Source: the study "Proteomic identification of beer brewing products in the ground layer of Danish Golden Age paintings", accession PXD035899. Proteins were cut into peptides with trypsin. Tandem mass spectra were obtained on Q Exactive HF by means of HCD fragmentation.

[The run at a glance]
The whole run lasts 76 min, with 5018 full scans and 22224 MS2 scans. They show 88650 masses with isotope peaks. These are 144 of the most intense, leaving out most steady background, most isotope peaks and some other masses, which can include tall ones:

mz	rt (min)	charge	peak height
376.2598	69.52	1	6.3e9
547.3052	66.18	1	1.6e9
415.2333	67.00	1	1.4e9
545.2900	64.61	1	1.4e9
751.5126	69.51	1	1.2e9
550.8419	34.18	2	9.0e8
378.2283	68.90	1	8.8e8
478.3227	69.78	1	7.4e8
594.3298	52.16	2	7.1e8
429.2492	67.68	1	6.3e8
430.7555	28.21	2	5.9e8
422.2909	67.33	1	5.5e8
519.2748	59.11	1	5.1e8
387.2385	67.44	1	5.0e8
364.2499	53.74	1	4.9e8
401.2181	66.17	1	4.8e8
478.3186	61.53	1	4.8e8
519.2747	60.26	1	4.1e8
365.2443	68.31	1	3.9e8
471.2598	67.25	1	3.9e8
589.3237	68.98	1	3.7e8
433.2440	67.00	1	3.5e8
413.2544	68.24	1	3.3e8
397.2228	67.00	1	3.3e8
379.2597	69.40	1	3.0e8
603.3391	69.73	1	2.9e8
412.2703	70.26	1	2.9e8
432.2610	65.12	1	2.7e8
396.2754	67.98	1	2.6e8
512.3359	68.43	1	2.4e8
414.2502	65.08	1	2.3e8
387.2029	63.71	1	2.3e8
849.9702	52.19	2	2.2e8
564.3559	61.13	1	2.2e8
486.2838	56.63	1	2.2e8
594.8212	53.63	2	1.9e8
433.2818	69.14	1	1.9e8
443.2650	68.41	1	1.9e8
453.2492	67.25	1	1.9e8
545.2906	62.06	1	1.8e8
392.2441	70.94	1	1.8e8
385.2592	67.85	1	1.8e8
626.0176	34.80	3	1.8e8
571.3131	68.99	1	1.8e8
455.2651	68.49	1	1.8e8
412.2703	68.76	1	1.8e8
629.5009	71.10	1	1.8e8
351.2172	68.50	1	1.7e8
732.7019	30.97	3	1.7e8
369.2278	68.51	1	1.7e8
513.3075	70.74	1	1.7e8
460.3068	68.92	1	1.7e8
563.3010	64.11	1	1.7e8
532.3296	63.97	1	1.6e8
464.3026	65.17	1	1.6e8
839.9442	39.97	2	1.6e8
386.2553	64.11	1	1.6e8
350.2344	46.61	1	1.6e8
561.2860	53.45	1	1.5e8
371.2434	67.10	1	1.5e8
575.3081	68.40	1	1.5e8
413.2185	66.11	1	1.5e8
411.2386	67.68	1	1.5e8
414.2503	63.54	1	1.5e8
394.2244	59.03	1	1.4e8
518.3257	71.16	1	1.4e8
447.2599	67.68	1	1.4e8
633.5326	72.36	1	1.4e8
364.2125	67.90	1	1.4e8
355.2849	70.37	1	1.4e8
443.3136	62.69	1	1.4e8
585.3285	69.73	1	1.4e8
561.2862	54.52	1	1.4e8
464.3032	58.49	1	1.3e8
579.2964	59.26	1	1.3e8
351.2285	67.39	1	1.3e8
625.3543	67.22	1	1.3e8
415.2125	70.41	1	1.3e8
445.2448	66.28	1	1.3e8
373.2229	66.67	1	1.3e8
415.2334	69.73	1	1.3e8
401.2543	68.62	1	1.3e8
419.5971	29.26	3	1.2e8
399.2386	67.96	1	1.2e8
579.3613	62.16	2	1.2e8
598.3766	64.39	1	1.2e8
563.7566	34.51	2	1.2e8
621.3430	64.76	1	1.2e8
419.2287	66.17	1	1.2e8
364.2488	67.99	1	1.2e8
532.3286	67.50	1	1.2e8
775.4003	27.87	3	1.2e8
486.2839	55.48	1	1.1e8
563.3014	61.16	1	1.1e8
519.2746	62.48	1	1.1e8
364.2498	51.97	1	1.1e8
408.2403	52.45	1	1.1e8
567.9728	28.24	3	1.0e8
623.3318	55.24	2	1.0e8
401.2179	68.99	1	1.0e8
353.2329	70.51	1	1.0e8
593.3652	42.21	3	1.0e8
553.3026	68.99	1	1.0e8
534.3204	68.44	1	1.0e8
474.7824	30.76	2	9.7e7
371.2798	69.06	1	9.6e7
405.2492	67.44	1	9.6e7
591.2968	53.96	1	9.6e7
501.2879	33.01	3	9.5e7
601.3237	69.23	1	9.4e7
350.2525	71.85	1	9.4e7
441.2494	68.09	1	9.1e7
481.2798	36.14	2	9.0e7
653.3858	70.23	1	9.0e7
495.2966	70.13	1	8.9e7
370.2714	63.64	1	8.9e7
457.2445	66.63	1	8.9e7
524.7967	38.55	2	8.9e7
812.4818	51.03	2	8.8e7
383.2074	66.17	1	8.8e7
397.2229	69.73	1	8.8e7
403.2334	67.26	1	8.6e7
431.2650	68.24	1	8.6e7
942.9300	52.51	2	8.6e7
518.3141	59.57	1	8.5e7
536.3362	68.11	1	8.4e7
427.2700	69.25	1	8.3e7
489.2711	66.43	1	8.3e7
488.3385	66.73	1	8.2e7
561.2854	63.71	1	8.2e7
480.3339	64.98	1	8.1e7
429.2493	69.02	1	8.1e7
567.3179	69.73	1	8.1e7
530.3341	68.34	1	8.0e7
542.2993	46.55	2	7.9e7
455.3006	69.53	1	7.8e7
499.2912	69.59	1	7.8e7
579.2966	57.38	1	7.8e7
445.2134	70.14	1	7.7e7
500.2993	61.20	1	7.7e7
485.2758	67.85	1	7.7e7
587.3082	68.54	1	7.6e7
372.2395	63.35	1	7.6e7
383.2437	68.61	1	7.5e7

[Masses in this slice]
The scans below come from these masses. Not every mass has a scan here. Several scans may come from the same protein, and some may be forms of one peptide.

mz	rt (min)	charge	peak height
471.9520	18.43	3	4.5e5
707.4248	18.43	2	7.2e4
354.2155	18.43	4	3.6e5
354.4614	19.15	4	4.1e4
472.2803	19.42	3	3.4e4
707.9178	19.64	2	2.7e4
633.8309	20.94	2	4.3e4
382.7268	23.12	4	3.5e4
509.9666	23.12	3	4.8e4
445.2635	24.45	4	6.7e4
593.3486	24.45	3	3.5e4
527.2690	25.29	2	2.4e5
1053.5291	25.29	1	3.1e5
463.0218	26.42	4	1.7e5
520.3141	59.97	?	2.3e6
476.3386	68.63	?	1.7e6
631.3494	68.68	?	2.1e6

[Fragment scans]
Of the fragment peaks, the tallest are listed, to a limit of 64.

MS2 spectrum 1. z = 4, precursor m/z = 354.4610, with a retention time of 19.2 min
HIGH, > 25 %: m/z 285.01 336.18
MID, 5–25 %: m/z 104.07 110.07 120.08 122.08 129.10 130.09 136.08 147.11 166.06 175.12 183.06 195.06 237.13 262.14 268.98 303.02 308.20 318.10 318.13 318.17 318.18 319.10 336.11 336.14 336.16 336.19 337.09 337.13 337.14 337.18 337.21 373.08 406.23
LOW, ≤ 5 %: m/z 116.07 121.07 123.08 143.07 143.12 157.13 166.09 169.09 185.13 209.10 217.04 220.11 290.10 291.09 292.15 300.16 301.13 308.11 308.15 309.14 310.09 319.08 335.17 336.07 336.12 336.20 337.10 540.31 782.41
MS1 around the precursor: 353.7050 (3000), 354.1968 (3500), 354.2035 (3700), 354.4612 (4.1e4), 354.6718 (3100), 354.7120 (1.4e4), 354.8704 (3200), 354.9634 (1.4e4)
Sequence: no peptide assigned

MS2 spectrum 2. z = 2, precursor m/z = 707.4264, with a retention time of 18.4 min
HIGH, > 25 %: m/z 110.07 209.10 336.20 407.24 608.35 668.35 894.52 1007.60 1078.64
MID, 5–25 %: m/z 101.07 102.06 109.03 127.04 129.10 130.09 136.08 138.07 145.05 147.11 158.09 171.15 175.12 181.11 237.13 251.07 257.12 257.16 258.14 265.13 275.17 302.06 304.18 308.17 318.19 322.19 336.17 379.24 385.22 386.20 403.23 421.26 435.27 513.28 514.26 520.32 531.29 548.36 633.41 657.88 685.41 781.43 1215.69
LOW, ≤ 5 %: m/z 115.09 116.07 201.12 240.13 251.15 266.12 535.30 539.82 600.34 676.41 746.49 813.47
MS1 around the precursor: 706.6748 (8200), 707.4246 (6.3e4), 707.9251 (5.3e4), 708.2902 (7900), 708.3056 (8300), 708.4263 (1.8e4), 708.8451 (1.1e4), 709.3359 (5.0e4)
Sequence: VVHAIILHQQQK [confident, 99%]
Peak labels: imm. H (110.07), b3 (336.20), y10^2 (608.35), b4 (407.24), int HA (209.10), y9 (1078.64), y5 (668.35), y8 (1007.60), y7 (894.52), y1-H2O (129.10), b5 (520.32), y6 (781.43), a2 (171.15), b6 (633.41), y1 (147.11), y4 (531.29), int HAI (322.19), int HA-CO (181.11), imm. Q (101.07), y1-NH3 (130.09), int HAII (435.27), y3-NH3 (386.20), y2-NH3 (258.14), y2-H2O (257.16), y4-NH3 (514.26), y3-H2O (385.22), int VH (237.13), y2 (275.17), a4 (379.24), y4-H2O (513.28), b3-H2O (318.19), y11^2 (657.88), int VHAI (421.26), y10 (1215.69), y3 (403.23), int QQ (257.12), int VHA (308.17), int LH (251.15), int HQ (266.12), b7 (746.49), y9^2 (539.82)

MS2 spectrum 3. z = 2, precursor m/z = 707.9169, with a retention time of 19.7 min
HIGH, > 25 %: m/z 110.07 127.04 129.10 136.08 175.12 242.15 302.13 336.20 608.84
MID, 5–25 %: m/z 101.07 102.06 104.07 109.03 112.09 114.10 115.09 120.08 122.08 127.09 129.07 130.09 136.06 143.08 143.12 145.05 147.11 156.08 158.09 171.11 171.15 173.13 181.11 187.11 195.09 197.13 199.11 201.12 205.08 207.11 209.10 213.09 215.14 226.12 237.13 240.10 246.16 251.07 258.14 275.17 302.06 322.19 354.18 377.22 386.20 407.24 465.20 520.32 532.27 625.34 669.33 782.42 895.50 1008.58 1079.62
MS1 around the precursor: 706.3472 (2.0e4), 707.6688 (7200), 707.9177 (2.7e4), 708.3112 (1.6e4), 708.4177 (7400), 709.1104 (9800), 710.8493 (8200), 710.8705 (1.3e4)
Against scan 2, this peptide measures about 0.98 Da heavier. Recurring here: scan 2's b3, b4, b5, y1 and y2. Moved by the same mass: scan 2's y4 to 532.27, y5 to 669.33, y6 to 782.42, y7 to 895.50, y8 to 1008.58.
Sequence: VVHAIILHQ(+0.98)QQK [tentative, 50%]; alternatively VVHAIILHQQ(+0.98)QK [tentative, 40%]; alternatively VVHAIILHQQQ(+0.98)K [doubtful, 5%]
Peak labels, assuming the first: imm. H (110.07), y1-H2O (129.10), y10^2 (608.84), b3 (336.20), y9 (1079.62), b4 (407.24), a2 (171.15), y1 (147.11), b5 (520.32), y1-NH3 (130.09), y7 (895.50), imm. Q (101.07), y8 (1008.58), y2-NH3 (258.14), y4 (532.27), y5 (669.33), int HAI (322.19), y6 (782.42), y2 (275.17), y3-NH3 (386.20)

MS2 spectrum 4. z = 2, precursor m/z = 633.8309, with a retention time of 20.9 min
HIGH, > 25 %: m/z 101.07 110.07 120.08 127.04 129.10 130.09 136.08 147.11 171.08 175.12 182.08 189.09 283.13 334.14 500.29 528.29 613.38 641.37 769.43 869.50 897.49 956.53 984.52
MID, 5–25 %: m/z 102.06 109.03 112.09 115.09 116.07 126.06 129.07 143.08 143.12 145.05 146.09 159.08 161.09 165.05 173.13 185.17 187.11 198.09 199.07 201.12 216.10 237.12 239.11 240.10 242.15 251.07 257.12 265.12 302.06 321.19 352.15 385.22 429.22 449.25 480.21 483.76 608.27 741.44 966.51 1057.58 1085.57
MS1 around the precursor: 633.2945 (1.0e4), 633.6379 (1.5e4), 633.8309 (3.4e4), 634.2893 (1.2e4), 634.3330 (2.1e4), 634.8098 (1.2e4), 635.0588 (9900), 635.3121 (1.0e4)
Sequence: GRSQVLQQSTY [confident, 99%]
Peak labels: b7 (769.43), b6 (641.37), y1 (182.08), b5 (528.29), imm. Y (136.08), y2 (283.13), b8 (897.49), imm. Q (101.07), int ST (189.09), a5 (500.29), a8 (869.50), b9 (984.52), a6 (613.38), a9 (956.53), int ST-H2O (171.08), int QQ (257.12), int LQ (242.15), y2-H2O (265.12), int SQ (216.10), b6^2 (321.19), a7 (741.44), b4 (429.22), int SQ-H2O (198.09), y4-H2O (480.21), b9-H2O (966.51), int ST-CO (161.09), b7^2 (385.22), y5-H2O (608.27), a10 (1057.58), b8^2 (449.25), y3-H2O (352.15), b9-H2O^2 (483.76), b10 (1085.57), imm. R-NH3 (112.09)

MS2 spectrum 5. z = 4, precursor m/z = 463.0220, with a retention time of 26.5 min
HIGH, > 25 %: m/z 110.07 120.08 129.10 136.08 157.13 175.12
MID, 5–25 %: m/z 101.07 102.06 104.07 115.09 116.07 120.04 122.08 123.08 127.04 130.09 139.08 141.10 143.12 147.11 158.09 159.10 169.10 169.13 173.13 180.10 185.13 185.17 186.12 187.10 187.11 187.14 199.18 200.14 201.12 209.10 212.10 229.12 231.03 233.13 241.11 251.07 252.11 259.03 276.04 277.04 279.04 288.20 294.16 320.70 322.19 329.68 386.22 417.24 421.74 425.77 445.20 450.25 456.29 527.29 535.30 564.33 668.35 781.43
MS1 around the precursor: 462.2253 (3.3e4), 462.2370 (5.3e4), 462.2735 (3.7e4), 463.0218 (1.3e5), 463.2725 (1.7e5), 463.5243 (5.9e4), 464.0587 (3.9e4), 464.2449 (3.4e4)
Against scan 2, this peptide measures about 435.22 Da heavier. Recurring here: scan 2's y1, y5 and y6.
Sequence: AIHNVVHAIILHQQQK [fairly confident, 95%]
Peak labels: imm. H (110.07), y1-H2O (129.10), a2 (157.13), y1 (147.11), y1-NH3 (130.09), b7^2 (386.22), imm. Q (101.07), b2 (185.13), y5 (668.35), int HNVV (450.25), b5 (535.30), b3 (322.19), b8^2 (421.74), y6 (781.43)

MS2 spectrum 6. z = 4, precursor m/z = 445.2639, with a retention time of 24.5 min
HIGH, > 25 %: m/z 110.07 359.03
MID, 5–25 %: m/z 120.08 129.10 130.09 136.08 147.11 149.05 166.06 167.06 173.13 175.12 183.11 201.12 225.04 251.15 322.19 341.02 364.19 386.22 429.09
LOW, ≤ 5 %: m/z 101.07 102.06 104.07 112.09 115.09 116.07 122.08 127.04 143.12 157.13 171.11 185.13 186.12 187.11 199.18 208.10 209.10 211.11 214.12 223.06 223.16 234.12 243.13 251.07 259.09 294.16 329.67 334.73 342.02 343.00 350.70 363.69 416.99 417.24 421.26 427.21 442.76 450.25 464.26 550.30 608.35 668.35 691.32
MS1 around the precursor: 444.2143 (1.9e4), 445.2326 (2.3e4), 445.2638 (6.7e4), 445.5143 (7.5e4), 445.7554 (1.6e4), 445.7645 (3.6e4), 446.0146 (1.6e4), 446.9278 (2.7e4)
Against scan 5, the neutral mass is about 71.03 Da lighter. Shared peaks include scan 5's y1 and y5. Shifted by that mass, divided by the ion's charge: scan 5's b3 to 251.15 (b2 here), b5 to 464.26 (b4 here), b7^2 to 350.70 (b6^2 here), b8^2 to 386.22 (b7^2 here).
Sequence: IHNVVHAIILHQQQK [fairly confident, 90%]
Peak labels: imm. H (110.07), y1-H2O (129.10), y1-NH3 (130.09), y1 (147.11), b2 (251.15), b7^2 (386.22), y14^4 (416.99), b8^2 (442.76), imm. Q (101.07), y14^4 iso1 (417.24), b4 (464.26), y5 (668.35), b6^2 (350.70), y10^2 (608.35), a2 (223.16)

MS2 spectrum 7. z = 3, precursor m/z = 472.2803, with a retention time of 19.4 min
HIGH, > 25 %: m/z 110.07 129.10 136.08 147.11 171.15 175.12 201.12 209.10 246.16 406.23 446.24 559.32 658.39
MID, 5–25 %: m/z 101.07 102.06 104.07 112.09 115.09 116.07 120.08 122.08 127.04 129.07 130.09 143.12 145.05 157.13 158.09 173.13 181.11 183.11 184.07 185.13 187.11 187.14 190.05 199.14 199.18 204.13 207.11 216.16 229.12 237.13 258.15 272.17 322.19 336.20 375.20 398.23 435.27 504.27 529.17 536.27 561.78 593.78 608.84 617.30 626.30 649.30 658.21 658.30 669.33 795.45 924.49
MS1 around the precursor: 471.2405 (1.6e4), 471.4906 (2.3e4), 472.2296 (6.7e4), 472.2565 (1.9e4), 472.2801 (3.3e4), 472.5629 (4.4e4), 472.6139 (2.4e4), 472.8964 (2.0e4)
Sequence: VVHAIILHQQQ(+0.98)K [doubtful, 25%]; alternatively VVHAIILHQ(+0.98)QQK [doubtful, 20%]; alternatively VVHAIILHQQ(+0.98)QK [doubtful, 10%]
Peak labels, assuming the first: imm. H (110.07), y1-H2O (129.10), a2 (171.15), y1 (147.11), y10^3 (406.23), y1-NH3 (130.09), y5 (669.33), y2-H2O (258.15), imm. Q (101.07), int HAII (435.27), b3 (336.20), y10^2 (608.84), int HAI (322.19), b2 (199.14)

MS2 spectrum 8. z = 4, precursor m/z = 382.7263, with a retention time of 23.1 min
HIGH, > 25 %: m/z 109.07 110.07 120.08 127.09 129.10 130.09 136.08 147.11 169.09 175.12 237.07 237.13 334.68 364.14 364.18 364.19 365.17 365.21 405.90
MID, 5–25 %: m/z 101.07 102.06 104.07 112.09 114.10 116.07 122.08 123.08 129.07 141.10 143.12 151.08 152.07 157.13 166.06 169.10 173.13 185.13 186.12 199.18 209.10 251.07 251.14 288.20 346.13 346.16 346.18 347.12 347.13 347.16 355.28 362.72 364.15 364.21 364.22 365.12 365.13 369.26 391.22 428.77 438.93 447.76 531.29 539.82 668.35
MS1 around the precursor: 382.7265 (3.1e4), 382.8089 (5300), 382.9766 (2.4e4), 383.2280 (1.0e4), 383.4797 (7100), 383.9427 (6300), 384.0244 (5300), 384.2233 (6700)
Against scan 2, the neutral mass is about 114.04 Da heavier. The peaks in common include scan 2's y1, y4, y5 and y9^2.
Sequence: NVVHAIILHQQQK [confident, 99%]
Peak labels: imm. H (110.07), y1-H2O (129.10), y10^3 (405.90), y1 (147.11), y1-NH3 (130.09), y5^2 (334.68), y9^2 (539.82), y11^3 (438.93), a2 (186.12), y6^2 (391.22), y7^2 (447.76), y4 (531.29), y5 (668.35), imm. Q (101.07)

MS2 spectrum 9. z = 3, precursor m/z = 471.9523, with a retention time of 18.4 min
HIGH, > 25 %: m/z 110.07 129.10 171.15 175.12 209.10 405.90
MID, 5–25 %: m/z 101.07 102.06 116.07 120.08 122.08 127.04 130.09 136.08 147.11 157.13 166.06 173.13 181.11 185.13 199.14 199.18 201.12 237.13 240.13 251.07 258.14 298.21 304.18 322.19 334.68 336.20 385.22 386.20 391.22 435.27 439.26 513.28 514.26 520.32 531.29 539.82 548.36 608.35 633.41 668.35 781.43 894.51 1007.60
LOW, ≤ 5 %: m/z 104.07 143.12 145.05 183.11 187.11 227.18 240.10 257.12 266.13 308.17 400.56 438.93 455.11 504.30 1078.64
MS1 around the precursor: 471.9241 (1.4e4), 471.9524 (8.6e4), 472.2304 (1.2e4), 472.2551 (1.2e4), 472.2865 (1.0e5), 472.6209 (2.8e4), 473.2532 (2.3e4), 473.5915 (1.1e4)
The same neutral mass as scan 2, in a different charge state and at about the same time. Shared peaks include scan 2's y4, y5, y6, y7, y8, y9, y9^2 and y10^2.
Sequence: VVHAIILHQQQK [confident, 99%]
Peak labels: imm. H (110.07), a2 (171.15), y1-H2O (129.10), y10^3 (405.90), int HA (209.10), y1 (147.11), y1-NH3 (130.09), y5 (668.35), y10^2 (608.35), int HAI (322.19), int AI-CO (157.13), b3 (336.20), int HAII (435.27), int HA-CO (181.11), y5^2 (334.68), y4 (531.29), int AI (185.13), y6 (781.43), int VH (237.13), y9^2 (539.82), y7 (894.51), imm. Q (101.07), b2 (199.14), b5 (520.32), y2-NH3 (258.14), y4-NH3 (514.26), y8 (1007.60), b6 (633.41), y4-H2O (513.28), y6^2 (391.22), int AII (298.21), int II-CO (199.18), y3-NH3 (386.20), y3-H2O (385.22), int QQ (257.12), int HQ (266.13), y9 (1078.64), y8^2 (504.30), int VHA (308.17), int II (227.18), y11^3 (438.93)

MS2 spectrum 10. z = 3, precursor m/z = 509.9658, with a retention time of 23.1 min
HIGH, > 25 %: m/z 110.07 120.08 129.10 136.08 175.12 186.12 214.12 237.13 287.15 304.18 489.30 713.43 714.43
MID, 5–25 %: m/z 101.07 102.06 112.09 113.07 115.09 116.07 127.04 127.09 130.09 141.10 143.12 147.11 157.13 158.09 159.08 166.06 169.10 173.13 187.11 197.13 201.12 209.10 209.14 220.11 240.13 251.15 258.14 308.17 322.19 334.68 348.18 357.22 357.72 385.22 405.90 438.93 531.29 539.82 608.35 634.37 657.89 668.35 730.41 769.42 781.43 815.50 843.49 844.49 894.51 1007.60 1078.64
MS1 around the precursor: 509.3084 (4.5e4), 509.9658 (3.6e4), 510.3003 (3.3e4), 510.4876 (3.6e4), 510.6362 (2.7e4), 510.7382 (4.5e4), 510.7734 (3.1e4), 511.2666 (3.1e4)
Same neutral mass as scan 8, at another charge and at about the same time. Shared peaks include scan 8's y1, y4, y5, y5^2, y9^2, y10^3 and y11^3.
Sequence: NVVHAIILHQQQK [confident, 99%]
Peak labels: a2 (186.12), imm. H (110.07), y1-H2O (129.10), b2 (214.12), y1 (147.11), y10^2 (608.35), y5 (668.35), y1-NH3 (130.09), int VHA (308.17), y9 (1078.64), y10^3 (405.90), y7 (894.51), y6 (781.43), y9^2 (539.82), y4 (531.29), b6 (634.37), imm. Q (101.07), y11^2 (657.89), int HAI (322.19), y5^2 (334.68), y2-NH3 (258.14), y8 (1007.60), y11^3 (438.93), y3-H2O (385.22)

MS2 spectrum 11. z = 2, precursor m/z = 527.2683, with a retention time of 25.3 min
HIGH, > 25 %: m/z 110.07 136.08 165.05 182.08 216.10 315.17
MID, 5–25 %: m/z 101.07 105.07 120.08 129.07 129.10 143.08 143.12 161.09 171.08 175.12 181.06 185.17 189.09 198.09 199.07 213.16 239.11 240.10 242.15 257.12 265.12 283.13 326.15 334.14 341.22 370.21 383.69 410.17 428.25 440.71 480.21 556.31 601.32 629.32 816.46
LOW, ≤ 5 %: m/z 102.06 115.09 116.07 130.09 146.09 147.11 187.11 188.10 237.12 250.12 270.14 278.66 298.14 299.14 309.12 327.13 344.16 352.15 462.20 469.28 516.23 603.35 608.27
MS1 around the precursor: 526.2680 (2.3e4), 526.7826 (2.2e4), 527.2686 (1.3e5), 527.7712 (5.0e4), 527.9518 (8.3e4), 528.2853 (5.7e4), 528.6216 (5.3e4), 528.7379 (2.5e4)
Relative to scan 4, the neutral mass is about 213.13 Da lighter. Recurring here: scan 4's y1 and y2. Shifted by that mass: that scan's b4 to 216.10 (b2 here), b5 to 315.17 (b3 here), b6 to 428.25 (b4 here), b7 to 556.31 (b5 here).
Sequence: SQVLQQSTY [confident, 99%]
Peak labels: b2 (216.10), y1 (182.08), b3 (315.17), imm. Y (136.08), y2 (283.13), imm. Q (101.07), int LQ (242.15), int QQ (257.12), int ST (189.09), b4 (428.25), int QVL (341.22), b2-H2O (198.09), b2-NH3 (199.07), y2-H2O (265.12), int LQQ (370.21), int VL (213.16), int ST-CO (161.09), int ST-H2O (171.08), int VL-CO (185.17), b5 (556.31), int QQS-H2O (326.15), y4-H2O (480.21), y5-H2O (608.27), int QQS (344.16), int QVLQ (469.28), b3-NH3 (298.14), a2 (188.10), y3-H2O (352.15)

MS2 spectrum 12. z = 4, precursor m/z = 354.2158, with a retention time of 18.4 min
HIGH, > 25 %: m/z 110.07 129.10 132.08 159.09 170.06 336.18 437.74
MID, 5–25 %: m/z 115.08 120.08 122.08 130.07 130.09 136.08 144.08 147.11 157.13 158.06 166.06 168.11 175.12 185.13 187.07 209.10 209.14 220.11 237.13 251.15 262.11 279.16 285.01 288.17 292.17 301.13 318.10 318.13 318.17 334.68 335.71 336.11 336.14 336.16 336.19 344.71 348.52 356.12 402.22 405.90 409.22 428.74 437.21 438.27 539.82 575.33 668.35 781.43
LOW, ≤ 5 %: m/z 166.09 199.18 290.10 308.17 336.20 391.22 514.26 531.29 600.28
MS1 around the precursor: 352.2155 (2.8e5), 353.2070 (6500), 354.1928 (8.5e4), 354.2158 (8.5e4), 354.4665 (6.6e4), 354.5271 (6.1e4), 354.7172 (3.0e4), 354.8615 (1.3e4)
Same neutral mass as scan 9, at another charge and at about the same time. Recurring here: that scan's y1, y4, y5, y5^2, y6, y6^2, y9^2 and y10^3.
Sequence: VVHAIILHQQQK [confident, 99%]
Peak labels: imm. H (110.07), y1-H2O (129.10), y1 (147.11), y10^3 (405.90), y1-NH3 (130.09), y5 (668.35), y5^2 (334.68), y9^2 (539.82), y6 (781.43), y6^2 (391.22), b3 (336.20), y4 (531.29), int VHA (308.17), y4-NH3 (514.26)

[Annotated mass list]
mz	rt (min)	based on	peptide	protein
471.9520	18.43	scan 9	VVHAIILHQQQK	Alpha/beta-gliadin (P02863)
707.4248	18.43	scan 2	VVHAIILHQQQK	Alpha/beta-gliadin (P02863)
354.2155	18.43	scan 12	VVHAIILHQQQK	Alpha/beta-gliadin (P02863)
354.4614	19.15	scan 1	not assigned	-
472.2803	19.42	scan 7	VVHAIILHQQQ(+0.98)K (only a guess)	Alpha/beta-gliadin (P02863), if the peptide is right
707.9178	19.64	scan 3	VVHAIILHQ(+0.98)QQK (site uncertain)	Alpha/beta-gliadin (P02863)
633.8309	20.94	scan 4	GRSQVLQQSTY	Alpha/beta-gliadin (P02863)
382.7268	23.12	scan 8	NVVHAIILHQQQK	Alpha/beta-gliadin (P02863)
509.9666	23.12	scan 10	NVVHAIILHQQQK	Alpha/beta-gliadin (P02863)
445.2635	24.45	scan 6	IHNVVHAIILHQQQK	Alpha/beta-gliadin (P02863)
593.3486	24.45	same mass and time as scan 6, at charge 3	IHNVVHAIILHQQQK	Alpha/beta-gliadin (P02863)
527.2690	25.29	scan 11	SQVLQQSTY	Alpha/beta-gliadin (P02863)
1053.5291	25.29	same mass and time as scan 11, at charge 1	SQVLQQSTY	Alpha/beta-gliadin (P02863)
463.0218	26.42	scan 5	AIHNVVHAIILHQQQK	Alpha/beta-gliadin (P02863)
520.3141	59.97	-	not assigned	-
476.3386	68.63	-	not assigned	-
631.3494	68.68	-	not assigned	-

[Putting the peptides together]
- Scans 2, 3, 4, 5, 6, 8, 9, 10, 11 and 12: 6 peptides of Alpha/beta-gliadin (P02863, Triticum aestivum). These scans cover residues 159-169 and 191-206 of its 286 residues. Scan 7 may belong here too.